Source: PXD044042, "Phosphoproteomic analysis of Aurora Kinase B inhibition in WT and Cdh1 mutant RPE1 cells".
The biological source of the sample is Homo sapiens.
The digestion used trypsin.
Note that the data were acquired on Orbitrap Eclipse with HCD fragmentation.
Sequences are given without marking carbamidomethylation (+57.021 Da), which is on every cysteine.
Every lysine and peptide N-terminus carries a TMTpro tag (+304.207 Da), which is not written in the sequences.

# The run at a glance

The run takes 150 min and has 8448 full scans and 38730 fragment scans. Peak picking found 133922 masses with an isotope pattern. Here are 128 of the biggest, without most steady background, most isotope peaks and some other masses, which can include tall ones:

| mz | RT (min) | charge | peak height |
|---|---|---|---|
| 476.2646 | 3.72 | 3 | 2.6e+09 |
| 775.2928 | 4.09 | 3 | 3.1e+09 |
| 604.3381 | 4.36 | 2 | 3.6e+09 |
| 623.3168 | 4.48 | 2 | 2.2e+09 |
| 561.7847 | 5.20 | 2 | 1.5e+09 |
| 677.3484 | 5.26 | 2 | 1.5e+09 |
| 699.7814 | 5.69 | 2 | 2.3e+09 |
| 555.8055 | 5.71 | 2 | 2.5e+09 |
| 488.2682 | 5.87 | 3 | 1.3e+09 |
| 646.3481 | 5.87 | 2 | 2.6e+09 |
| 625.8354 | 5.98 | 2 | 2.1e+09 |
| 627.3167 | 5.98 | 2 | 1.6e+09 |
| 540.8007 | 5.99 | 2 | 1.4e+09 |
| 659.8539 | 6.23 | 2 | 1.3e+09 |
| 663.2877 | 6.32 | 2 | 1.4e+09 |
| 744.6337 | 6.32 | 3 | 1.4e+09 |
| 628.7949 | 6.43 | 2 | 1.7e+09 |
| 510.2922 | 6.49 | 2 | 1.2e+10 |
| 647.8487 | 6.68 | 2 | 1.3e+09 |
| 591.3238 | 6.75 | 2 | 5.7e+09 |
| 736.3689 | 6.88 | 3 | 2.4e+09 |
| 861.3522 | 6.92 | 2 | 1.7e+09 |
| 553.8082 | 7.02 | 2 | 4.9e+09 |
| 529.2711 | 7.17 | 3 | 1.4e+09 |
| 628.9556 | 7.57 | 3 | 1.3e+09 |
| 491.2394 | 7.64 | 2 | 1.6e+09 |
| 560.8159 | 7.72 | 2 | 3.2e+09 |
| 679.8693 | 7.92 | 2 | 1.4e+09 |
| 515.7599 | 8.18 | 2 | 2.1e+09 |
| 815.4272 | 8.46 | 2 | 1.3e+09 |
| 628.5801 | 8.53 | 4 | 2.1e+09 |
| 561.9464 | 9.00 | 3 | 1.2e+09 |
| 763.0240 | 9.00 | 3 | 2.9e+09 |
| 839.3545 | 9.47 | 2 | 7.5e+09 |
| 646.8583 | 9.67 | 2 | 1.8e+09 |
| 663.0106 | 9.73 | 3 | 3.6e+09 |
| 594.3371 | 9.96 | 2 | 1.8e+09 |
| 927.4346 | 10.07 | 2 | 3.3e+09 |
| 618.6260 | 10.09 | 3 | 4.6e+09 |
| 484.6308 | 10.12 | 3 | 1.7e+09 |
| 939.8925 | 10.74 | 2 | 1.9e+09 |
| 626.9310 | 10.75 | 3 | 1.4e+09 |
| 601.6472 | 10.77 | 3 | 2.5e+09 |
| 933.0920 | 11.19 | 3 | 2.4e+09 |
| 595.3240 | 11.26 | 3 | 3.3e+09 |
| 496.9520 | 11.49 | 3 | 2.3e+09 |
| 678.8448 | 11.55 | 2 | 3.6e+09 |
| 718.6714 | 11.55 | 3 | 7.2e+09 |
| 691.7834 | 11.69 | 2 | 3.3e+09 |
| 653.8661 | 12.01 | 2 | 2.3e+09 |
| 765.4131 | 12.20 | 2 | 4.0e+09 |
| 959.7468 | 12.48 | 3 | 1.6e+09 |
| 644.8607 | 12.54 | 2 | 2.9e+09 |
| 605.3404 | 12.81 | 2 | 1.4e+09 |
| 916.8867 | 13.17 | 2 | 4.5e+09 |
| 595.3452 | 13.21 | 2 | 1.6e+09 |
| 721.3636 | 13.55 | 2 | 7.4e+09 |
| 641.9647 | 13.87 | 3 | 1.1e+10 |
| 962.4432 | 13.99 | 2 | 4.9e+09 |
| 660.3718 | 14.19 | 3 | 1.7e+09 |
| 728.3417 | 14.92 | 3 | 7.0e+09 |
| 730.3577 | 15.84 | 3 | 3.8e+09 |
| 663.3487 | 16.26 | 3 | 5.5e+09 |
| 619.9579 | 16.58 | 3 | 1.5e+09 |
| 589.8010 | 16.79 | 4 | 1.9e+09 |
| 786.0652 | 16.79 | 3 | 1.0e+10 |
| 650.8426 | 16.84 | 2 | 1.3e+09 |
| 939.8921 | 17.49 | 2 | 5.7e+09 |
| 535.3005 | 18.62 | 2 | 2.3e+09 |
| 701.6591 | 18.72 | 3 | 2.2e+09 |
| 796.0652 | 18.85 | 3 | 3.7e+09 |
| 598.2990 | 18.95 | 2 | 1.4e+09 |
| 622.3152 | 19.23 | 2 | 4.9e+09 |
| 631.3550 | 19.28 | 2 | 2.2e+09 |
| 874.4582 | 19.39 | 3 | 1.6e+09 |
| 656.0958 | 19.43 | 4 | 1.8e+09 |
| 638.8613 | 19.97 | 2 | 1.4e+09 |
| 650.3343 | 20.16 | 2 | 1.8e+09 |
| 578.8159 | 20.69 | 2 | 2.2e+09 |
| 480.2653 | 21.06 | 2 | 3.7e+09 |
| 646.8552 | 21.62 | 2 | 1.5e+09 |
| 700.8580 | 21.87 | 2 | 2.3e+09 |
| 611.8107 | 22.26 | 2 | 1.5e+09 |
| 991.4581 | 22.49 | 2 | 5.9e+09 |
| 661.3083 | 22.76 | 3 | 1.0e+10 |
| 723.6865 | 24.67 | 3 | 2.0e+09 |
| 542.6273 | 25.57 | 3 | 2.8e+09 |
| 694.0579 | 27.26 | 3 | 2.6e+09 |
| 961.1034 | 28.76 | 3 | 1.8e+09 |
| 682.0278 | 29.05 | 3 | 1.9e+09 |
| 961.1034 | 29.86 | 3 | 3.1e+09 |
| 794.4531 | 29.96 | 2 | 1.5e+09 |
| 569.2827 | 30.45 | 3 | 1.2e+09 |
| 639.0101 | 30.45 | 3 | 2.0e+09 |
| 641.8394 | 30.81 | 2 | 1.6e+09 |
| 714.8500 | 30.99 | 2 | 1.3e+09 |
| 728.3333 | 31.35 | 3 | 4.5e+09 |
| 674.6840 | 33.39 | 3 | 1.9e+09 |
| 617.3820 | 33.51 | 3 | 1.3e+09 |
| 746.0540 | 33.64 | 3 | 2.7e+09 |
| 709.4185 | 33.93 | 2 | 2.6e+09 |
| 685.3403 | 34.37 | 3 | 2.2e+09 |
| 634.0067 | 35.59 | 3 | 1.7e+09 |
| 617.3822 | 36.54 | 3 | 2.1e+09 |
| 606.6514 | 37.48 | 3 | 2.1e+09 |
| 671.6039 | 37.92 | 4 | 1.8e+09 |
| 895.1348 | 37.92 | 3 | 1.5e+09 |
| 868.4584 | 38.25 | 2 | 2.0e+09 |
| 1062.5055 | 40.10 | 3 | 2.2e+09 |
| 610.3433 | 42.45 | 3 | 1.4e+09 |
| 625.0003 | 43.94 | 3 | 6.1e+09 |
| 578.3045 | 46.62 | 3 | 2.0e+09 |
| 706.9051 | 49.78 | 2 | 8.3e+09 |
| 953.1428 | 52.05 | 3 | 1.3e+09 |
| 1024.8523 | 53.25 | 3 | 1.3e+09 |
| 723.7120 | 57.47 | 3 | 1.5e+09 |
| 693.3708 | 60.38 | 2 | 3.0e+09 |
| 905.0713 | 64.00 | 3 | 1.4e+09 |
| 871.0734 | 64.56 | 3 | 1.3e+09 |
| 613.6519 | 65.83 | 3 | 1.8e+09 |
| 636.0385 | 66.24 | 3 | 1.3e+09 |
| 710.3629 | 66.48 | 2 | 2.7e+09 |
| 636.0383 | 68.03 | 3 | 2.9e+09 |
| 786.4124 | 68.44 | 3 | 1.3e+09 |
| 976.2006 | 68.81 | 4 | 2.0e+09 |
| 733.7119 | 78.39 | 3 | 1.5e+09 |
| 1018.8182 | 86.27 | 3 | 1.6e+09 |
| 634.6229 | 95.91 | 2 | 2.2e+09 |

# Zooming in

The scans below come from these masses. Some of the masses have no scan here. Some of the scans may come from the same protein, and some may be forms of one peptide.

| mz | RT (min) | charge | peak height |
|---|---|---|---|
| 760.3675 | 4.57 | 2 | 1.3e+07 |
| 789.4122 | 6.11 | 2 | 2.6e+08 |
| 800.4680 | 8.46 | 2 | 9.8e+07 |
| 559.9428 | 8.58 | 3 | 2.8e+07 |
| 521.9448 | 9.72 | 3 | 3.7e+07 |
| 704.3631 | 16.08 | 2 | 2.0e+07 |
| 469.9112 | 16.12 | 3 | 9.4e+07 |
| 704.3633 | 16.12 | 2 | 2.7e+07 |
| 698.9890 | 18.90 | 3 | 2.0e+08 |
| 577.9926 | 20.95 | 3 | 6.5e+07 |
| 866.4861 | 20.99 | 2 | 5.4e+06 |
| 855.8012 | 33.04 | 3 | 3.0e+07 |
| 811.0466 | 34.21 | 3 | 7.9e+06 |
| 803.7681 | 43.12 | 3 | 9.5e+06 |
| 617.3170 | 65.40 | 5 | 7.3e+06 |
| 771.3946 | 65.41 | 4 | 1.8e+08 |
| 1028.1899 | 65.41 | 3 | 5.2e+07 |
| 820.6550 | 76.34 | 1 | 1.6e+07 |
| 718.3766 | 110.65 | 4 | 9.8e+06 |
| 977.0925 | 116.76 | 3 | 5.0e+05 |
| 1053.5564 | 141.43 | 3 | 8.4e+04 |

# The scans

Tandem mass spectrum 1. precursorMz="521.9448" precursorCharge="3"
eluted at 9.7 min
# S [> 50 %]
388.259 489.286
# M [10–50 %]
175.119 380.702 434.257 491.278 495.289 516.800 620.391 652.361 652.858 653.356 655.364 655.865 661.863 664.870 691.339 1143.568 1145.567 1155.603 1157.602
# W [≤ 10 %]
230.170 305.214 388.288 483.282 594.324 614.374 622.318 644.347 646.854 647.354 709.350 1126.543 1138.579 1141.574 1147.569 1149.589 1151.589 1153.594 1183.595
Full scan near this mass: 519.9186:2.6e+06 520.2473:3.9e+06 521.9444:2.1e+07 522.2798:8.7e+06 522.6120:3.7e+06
Annotation: y1 +R = 175.119, y4++ +PAK = 388.259, b1 +E = 434.257, b2 +G = 491.278, b3 +M = 622.318, y7-H3PO4++ = 516.800, b4-H3PO4 = 691.339, a3 = 594.324, precursor-H3PO4+++ = 489.286, cleaved tag = 305.214
Sequence: EGMS(+79.97)PAKR
Chance of being right: 98%
Next best: none
Source protein: Serine/threonine-protein kinase PRP4 homolog (PRP4K, Q13523)

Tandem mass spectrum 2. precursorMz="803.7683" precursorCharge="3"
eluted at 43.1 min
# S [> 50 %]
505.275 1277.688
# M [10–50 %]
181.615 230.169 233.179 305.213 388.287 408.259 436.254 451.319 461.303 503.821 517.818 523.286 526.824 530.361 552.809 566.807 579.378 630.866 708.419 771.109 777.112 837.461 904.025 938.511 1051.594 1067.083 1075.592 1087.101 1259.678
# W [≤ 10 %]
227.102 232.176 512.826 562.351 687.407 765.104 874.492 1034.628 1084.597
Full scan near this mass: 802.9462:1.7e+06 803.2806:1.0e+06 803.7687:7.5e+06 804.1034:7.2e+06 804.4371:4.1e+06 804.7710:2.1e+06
Annotation: y1 +K = 451.319, y2 +Q = 579.378, y3 +E = 708.419, y4 +E = 837.461, y5 +T = 938.511, y6 +L = 1051.594, y8 +PE = 1277.688, y10++ +PK = 904.025, b1 +M = 436.254, b4++ +S(+79.97)PK = 566.807, y2-NH3 = 562.351, y8-H2O = 1259.678, b2-H3PO4 = 505.275, b4-H3PO4 = 1034.628, b4-H3PO4++ = 517.818, b6-H3PO4++ = 630.866, b7-H3PO4++ = 687.407, a1 = 408.259, precursor-H3PO4+++ = 771.109, internal PE = 227.102, internal PK = 530.361, cleaved tag = 305.213
Sequence: MS(+79.97)PKPELTEEQK
Chance of being right: 99%
Next best: none
Source protein: Centrin-2 (CETN2, P41208)

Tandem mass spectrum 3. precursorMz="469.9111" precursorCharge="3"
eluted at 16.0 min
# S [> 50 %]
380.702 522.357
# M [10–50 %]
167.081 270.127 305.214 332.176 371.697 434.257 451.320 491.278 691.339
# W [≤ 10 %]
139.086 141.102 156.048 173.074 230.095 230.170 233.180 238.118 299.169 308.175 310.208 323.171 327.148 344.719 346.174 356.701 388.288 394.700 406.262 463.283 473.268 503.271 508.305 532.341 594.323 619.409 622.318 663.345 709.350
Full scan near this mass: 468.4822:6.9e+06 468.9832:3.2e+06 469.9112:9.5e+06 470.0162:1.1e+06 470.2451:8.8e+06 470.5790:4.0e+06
Relative to scan 1, the neutral mass is about 156.10 Da lighter. The peaks in common include scan 1's b1, b2 and b3. Shifted by that mass, divided by the ion's charge: that scan's y4++ to 310.208 (y3++ here).
Annotation: y1 +K = 451.320, y2 +A = 522.357, y3 +P = 619.409, y3++ = 310.208, b1 +E = 434.257, b2 +G = 491.278, b3 +M = 622.318, y4-H3PO4++ = 344.719, b2-H2O = 473.268, b4-H3PO4 = 691.339, a1 = 406.262, a2 = 463.283, a3 = 594.323, cleaved tag = 305.214
Sequence: EGMS(+79.97)PAK
Chance of being right: 99%
Next best: none
Source protein: Serine/threonine-protein kinase PRP4 homolog (PRP4K, Q13523)

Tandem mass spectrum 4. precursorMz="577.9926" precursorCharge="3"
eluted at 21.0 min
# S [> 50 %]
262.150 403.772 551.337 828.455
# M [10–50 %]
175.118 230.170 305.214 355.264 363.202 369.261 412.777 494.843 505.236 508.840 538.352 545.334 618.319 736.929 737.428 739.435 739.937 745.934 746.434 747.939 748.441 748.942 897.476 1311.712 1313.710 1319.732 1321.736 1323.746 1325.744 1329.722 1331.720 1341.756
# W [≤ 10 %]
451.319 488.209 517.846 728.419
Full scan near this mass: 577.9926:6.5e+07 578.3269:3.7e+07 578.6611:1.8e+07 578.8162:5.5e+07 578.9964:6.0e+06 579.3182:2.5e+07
Annotation: y1 +R = 175.118, y2 +S = 262.150, y4 +NE = 505.236, y5 +I = 618.319, y7 +PI = 828.455, b1++ +K = 369.261, y4-NH3 = 488.209, y8-H3PO4 = 897.476, b2-H3PO4++ = 403.772, b4-H3PO4++ = 508.840, precursor-H3PO4+++ = 545.334, cleaved tag = 305.214
Sequence: KS(+79.97)PIINESR
Chance of being right: 99%
Next best: none
Source protein: Serine/threonine-protein kinase PRP4 homolog (PRP4K, Q13523)

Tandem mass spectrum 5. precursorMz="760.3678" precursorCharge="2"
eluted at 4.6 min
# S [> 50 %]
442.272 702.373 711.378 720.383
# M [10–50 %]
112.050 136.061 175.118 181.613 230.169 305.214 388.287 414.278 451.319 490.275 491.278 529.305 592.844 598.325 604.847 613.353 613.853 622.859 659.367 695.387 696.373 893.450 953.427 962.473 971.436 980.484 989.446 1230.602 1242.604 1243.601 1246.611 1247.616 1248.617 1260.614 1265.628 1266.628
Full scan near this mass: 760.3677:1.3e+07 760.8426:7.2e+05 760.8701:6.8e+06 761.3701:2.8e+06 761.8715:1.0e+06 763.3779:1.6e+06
Annotation: y1 +K = 451.319, y3 +ED = 695.387, b1 +H = 442.272, b2 +S = 529.305, y5-H3PO4 = 893.450, y6-H3PO4 = 980.484, b3-H3PO4 = 598.325, b6-H3PO4 = 971.436, a1 = 414.278, precursor-H3PO4++ = 711.378, cleaved tag = 305.214
Sequence: HSS(+79.97)EEDK
Chance of being right: 99%
Next best: none
Source protein: Serine/threonine-protein kinase PRP4 homolog (PRP4K, Q13523)

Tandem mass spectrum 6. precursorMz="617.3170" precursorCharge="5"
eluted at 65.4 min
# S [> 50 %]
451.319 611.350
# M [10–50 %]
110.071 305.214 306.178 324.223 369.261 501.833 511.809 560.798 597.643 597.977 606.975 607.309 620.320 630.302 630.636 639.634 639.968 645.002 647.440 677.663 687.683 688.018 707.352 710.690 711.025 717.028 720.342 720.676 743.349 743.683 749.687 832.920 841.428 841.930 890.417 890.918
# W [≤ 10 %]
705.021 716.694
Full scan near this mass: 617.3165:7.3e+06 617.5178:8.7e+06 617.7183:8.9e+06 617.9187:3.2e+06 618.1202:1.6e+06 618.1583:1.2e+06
Annotation: y1 +K = 451.319, y2 +C = 611.350, y2++ = 306.178, b1++ +K = 369.261, b4++ +TS(+79.97)D = 560.798, b10++ = 890.417, b11+++ +H = 639.634, b13+++ +LE = 720.342, b4-H3PO4++ = 511.809, b10-H3PO4++ = 841.428, immonium H = 110.071, cleaved tag = 305.214, b11+++ 13C = 639.968, b13+++ 13C = 720.676, b10-H3PO4++ 13C = 841.930, b10++ 13C = 890.918
Sequence: KTS(+79.97)DANETEDHLESLICK
Chance of being right: 60%
Next best: KT(+79.97)SDANETEDHLESLICK (confidence 25%)
The doubt is over which residue is modified.
Source protein: Nuclear cap-binding protein subunit 1 (NCBP1, Q09161)

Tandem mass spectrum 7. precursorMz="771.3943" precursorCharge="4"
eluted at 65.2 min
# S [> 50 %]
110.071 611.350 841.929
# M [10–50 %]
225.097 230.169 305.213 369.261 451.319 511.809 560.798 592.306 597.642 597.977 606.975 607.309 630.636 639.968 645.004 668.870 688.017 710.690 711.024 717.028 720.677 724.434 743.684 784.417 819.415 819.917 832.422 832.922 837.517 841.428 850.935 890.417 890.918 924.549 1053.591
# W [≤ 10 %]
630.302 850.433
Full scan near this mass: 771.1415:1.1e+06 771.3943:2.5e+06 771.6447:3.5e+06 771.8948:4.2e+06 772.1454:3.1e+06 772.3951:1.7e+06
Annotation: y1 +K = 451.319, y2 +C = 611.350, y3 +I = 724.434, y4 +L = 837.517, y5 +S = 924.549, y6 +E = 1053.591, b1++ +K = 369.261, b4++ +TS(+79.97)D = 560.798, b10++ = 890.417, b4-H3PO4++ = 511.809, b7-H3PO4++ = 668.870, b10-H3PO4++ = 841.428, immonium H = 110.071, cleaved tag = 305.213, b10-H3PO4++ 13C = 841.929, b10++ 13C = 890.918
Sequence: KTS(+79.97)DANETEDHLESLICK
Chance of being right: 65%
Next best: KT(+79.97)SDANETEDHLESLICK (confidence 30%)
The doubt is over which residue is modified.
Source protein: Nuclear cap-binding protein subunit 1 (NCBP1, Q09161)

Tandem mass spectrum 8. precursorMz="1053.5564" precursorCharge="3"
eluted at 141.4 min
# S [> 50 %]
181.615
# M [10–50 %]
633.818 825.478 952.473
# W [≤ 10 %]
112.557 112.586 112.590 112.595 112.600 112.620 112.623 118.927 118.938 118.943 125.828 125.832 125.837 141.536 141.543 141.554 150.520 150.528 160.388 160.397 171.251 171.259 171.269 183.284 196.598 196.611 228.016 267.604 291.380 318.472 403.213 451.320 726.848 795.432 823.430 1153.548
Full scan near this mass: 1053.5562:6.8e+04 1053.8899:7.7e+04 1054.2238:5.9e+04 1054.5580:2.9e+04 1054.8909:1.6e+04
Annotation: y1 +K = 451.320, y4 +PNY = 825.478, b5 = 823.430, b6 +E = 952.473, b8 +SN = 1153.548, a5 = 795.432
Sequence: SACSLESNLEGLAGVLEADLPNYK
Chance of being right: 60%
Next best: none
Source protein: Nuclear cap-binding protein subunit 1 (NCBP1, Q09161), if the peptide is right

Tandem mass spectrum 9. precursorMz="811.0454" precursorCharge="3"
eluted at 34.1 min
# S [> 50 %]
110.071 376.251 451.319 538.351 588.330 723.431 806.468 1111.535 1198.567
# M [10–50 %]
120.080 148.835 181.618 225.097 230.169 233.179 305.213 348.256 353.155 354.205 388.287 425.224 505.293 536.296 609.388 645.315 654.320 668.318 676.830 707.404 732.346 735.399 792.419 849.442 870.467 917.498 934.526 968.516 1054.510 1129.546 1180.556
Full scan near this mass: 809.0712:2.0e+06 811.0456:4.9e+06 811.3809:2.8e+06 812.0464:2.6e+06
Annotation: y1 +K = 451.319, y2 +S = 538.351, y3 +A = 609.388, y4 +N = 723.431, y5 +M(+15.99) = 870.467, b1 +A = 376.251, b2 +E = 505.293, y5-CH4SO = 806.468, y6-CH4SO = 934.526, b3-H3PO4 = 588.330, b4-H3PO4 = 735.399, b5-H3PO4 = 792.419, b6-H3PO4 = 849.442, b8-H3PO4 = 1111.535, b9-H3PO4 = 1198.567, b10-H3PO4++ = 668.318, b11-H3PO4++ = 732.346, a1 = 348.256, internal SH = 225.097, internal SHQ = 353.155, immonium H = 110.071, immonium F = 120.080, cleaved tag = 305.213
Sequence: AET(+79.97)FGGFDSHQM(+15.99)NASK
Chance of being right: 99%
Next best: none
Source protein: A-kinase anchor protein 13 (AKAP13, Q12802)

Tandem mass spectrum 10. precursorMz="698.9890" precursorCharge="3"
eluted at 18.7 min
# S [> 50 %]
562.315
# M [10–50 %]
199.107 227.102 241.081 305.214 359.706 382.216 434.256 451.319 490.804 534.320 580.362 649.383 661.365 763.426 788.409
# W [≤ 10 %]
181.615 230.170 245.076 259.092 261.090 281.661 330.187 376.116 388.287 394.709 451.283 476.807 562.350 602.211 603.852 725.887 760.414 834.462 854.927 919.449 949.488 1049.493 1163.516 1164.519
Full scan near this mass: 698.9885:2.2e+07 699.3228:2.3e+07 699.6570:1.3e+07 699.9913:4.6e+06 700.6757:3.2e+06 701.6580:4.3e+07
Annotation: y1 +K = 451.319, y2 +E = 580.362, b1 +E = 434.256, b2 +Q = 562.315, b4 +PE = 788.409, b5 +M = 919.449, b7 +ED = 1163.516, y2-H2O = 562.350, y3-H3PO4 = 649.383, y4-H3PO4 = 763.426, y4-H3PO4++ = 382.216, y5-H3PO4 = 834.462, y6-H3PO4 = 949.488, a2 = 534.320, a4 = 760.414, internal PE-CO = 199.107, internal PE = 227.102, internal ED = 245.076, internal EM = 261.090, internal MED = 376.116, internal PEMED = 602.211, cleaved tag = 305.214
Sequence: EQPEMEDANS(+79.97)EK
Chance of being right: 99%
Next best: none
Source protein: Serine/threonine-protein kinase PRP4 homolog (PRP4K, Q13523)

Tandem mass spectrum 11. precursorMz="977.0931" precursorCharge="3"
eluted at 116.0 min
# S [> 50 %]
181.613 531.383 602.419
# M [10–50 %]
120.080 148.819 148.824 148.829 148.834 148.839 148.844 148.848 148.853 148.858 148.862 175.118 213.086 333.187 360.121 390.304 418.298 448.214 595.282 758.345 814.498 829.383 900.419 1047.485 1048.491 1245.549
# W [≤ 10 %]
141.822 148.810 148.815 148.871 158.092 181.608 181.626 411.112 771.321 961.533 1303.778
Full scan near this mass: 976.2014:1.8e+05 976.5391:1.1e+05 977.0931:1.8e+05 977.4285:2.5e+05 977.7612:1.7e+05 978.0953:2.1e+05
Annotation: y1 +R = 175.118, y3 +SA = 333.187, y4 +D = 448.214, y5 +F = 595.282, y6 +Y = 758.345, y7 +A = 829.383, y8 +A = 900.419, y9 +F = 1047.485, b1 +L = 418.298, b2 +L = 531.383, b3 +A = 602.419, b5 +PD = 814.498, b6 +M(+15.99) = 961.533, y1-NH3 = 158.092, y11-CH4SO = 1245.549, a1 = 390.304, internal PD = 213.086, internal PDM(+15.99) = 360.121, immonium F = 120.080, y9 13C = 1048.491
Sequence: LLAPDM(+15.99)FTES(+79.97)DDM(+15.99)FAAYFDSAR
Chance of being right: 60%
Next best: LLAPDM(+15.99)FT(+79.97)ESDDM(+15.99)FAAYFDSAR (confidence 35%)
The doubt is over which residue is modified.
Source protein: Serine/threonine-protein kinase PRP4 homolog (PRP4K, Q13523)

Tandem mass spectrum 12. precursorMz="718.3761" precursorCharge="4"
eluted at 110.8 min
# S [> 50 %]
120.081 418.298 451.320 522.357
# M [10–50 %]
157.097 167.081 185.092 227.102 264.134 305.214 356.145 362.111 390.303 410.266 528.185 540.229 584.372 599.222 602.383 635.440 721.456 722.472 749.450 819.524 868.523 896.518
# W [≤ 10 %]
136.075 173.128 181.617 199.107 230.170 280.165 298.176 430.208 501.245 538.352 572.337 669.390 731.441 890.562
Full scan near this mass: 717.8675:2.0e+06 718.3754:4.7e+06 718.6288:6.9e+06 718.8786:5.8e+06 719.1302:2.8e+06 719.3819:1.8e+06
Annotation: y1 +K = 451.320, y2 +A = 522.357, y3 +I = 635.440, y4 +S = 722.472, y5 +P = 819.524, y5++ = 410.266, y6 +A = 890.562, b1 +I = 418.298, b3 +PS = 602.383, b4 +F = 749.450, b5 +F = 896.518, y9-H3PO4++ = 572.337, y11-H3PO4++ = 669.390, b3-H2O = 584.372, b4-H2O = 731.441, a1 = 390.303, a4 = 721.456, a5 = 868.523, internal PS-CO = 157.097, internal PS-H2O = 167.081, internal PS = 185.092, internal PE-CO = 199.107, internal PE = 227.102, internal PSI-H2O = 280.165, internal PSI = 298.176, internal PEE = 356.145, internal PPS(+79.97) = 362.111, internal PSPEE = 540.229, immonium F = 120.081, cleaved tag = 305.214
Sequence: IPSFFPSPEEPPS(+79.97)PSAPSIAK
Chance of being right: 80%
Next best: IPSFFPSPEEPPSPS(+79.97)APSIAK (confidence 10%); IPSFFPS(+79.97)PEEPPSPSAPSIAK (confidence 5%)
The doubt is over which residue is modified.
Source protein: A-kinase anchor protein 13 (AKAP13, Q12802)

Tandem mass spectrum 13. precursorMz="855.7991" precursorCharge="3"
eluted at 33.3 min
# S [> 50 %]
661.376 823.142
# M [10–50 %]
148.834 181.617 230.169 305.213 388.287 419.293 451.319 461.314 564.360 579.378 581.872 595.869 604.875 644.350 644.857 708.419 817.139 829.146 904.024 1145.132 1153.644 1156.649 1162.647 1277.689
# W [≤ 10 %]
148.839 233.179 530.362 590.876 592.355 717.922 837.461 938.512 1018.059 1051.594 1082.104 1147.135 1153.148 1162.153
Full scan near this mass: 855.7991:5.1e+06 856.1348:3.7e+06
Against scan 2, the neutral mass is about 156.09 Da heavier. The peaks in common include scan 2's y1, y2, y3, y4, y5, y6, y8 and y10++. Shifted by that mass, divided by the ion's charge: scan 2's b1 to 592.355 (b2 here), b4++ to 644.857 (b5++ here).
Annotation: y1 +K = 451.319, y2 +Q = 579.378, y3 +E = 708.419, y4 +E = 837.461, y5 +T = 938.512, y6 +L = 1051.594, y8 +PE = 1277.689, y10++ +PK = 904.024, b1 +R = 461.314, b2 +M = 592.355, b5++ +S(+79.97)PK = 644.857, b3-H3PO4 = 661.376, b5-H3PO4++ = 595.869, a2 = 564.360, precursor-H3PO4+++ = 823.142, internal PK = 530.362, cleaved tag = 305.213
Sequence: RMS(+79.97)PKPELTEEQK
Chance of being right: 99%
Next best: none
Source protein: Centrin-2 (CETN2, P41208)

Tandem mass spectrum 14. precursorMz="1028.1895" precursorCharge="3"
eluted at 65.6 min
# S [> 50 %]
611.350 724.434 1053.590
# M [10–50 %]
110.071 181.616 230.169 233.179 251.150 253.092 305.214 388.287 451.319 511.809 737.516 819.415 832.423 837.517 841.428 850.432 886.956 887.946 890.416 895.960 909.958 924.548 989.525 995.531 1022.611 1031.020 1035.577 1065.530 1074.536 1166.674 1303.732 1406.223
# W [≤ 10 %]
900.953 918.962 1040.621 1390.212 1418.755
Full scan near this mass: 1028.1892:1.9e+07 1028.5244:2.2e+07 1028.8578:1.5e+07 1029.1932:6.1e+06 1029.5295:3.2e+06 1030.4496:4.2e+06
Annotation: y1 +K = 451.319, y2 +C = 611.350, y3 +I = 724.434, y4 +L = 837.517, y5 +S = 924.548, y6 +E = 1053.590, y7 +L = 1166.674, y8 +H = 1303.732, y9 +D = 1418.755, b1 +K = 737.516, b10++ = 890.416, y6-H2O = 1035.577, b4-H3PO4 = 1022.611, b4-H3PO4++ = 511.809, b10-H3PO4++ = 841.428, b11-H3PO4++ = 909.958, b13-H3PO4++ = 1031.020, b14-H3PO4++ = 1074.536, precursor-H3PO4+++ = 995.531, internal HL = 251.150, internal DH = 253.092, immonium H = 110.071, cleaved tag = 305.214
Sequence: KTS(+79.97)DANETEDHLESLICK
Chance of being right: 70%
Next best: KT(+79.97)SDANETEDHLESLICK (confidence 20%)
The doubt is over which residue is modified.
Source protein: Nuclear cap-binding protein subunit 1 (NCBP1, Q09161)

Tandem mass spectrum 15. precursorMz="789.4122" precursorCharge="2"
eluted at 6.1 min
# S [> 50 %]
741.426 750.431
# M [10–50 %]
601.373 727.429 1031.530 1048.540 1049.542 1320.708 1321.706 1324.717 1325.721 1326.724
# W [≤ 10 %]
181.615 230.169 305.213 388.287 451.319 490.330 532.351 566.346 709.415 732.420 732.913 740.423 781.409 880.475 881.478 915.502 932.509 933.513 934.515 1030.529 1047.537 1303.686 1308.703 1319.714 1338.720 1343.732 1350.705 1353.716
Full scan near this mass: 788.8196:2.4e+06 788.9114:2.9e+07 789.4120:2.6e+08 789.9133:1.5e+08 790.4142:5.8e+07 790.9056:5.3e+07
Annotation: y1 +K = 451.319, y2 +D = 566.346, b2 +AR = 532.351, b3-H3PO4 = 601.373, precursor-H3PO4++ = 740.423, cleaved tag = 305.213
Sequence: ARS(+79.97)PTDDK
Chance of being right: 80%
Next best: ARSPT(+79.97)DDK (confidence 5%)
The doubt is over which residue is modified.
Source protein: Serine/threonine-protein kinase PRP4 homolog (PRP4K, Q13523)

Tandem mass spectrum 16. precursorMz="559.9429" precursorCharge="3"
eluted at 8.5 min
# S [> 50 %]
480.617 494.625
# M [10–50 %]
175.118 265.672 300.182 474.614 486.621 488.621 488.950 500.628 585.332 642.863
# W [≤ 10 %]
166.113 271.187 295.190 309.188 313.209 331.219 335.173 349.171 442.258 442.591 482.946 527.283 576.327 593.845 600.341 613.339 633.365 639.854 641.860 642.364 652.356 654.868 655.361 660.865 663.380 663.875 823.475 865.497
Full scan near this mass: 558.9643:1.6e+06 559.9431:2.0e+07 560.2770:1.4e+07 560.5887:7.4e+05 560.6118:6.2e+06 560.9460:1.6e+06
Annotation: y1 +R = 175.118, y2 +R = 331.219, y2++ = 166.113, y7++ = 442.258, y2-H2O = 313.209, y5-H2O = 655.361, y7-H2O = 865.497, b2-H3PO4++ = 265.672, b3-H3PO4++ = 349.171, precursor-H3PO4+++ = 527.283
Sequence: S(+79.97)RS(+79.97)PLLNDRR
Chance of being right: 90%
Next best: none
Source protein: Serine/threonine-protein kinase PRP4 homolog (PRP4K, Q13523)

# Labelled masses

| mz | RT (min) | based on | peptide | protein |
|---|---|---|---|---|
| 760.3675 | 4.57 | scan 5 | HSS(+79.97)EEDK | PRP4K |
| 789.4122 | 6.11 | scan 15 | ARS(+79.97)PTDDK (site uncertain) | PRP4K |
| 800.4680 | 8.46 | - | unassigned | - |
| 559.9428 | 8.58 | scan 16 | S(+79.97)RS(+79.97)PLLNDRR | PRP4K |
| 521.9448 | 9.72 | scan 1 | EGMS(+79.97)PAKR | PRP4K |
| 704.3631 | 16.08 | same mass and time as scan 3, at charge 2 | EGMS(+79.97)PAK | PRP4K |
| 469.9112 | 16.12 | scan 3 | EGMS(+79.97)PAK | PRP4K |
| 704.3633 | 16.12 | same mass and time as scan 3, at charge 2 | EGMS(+79.97)PAK | PRP4K |
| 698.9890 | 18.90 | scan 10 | EQPEMEDANS(+79.97)EK | PRP4K |
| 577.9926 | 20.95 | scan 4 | KS(+79.97)PIINESR | PRP4K |
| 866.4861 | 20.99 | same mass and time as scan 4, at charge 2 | KS(+79.97)PIINESR | PRP4K |
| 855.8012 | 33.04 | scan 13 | RMS(+79.97)PKPELTEEQK | CETN2 |
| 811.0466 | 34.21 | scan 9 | AET(+79.97)FGGFDSHQM(+15.99)NASK | AKAP13 |
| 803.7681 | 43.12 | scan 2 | MS(+79.97)PKPELTEEQK | CETN2 |
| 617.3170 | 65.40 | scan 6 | KTS(+79.97)DANETEDHLESLICK (site uncertain) | NCBP1 |
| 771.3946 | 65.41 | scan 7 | KTS(+79.97)DANETEDHLESLICK (site uncertain) | NCBP1 |
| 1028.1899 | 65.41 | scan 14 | KTS(+79.97)DANETEDHLESLICK (site uncertain) | NCBP1 |
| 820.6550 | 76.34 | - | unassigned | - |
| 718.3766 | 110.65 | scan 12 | IPSFFPSPEEPPS(+79.97)PSAPSIAK (site uncertain) | AKAP13 |
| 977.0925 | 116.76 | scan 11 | LLAPDM(+15.99)FTES(+79.97)DDM(+15.99)FAAYFDSAR (site uncertain) | PRP4K |
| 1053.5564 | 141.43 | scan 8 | SACSLESNLEGLAGVLEADLPNYK (uncertain) | NCBP1, if the peptide is right |

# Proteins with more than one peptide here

- Scans 1, 3, 4, 5, 10, 11, 15 and 16: 8 peptides of Serine/threonine-protein kinase PRP4 homolog (PRP4K, Q13523). These scans cover residues 11-22, 59-65, 90-97, 255-262, 276-284, 366-375 and 627-648 of its 1007 residues.
- Scans 2 and 13: 2 peptides of Centrin-2 (CETN2, P41208). These scans cover residues 18-30 of its 172 residues.
- Scans 9 and 12: 2 peptides of A-kinase anchor protein 13 (AKAP13, Q12802). These scans cover residues 2465-2480 and 2697-2717 of its 2813 residues.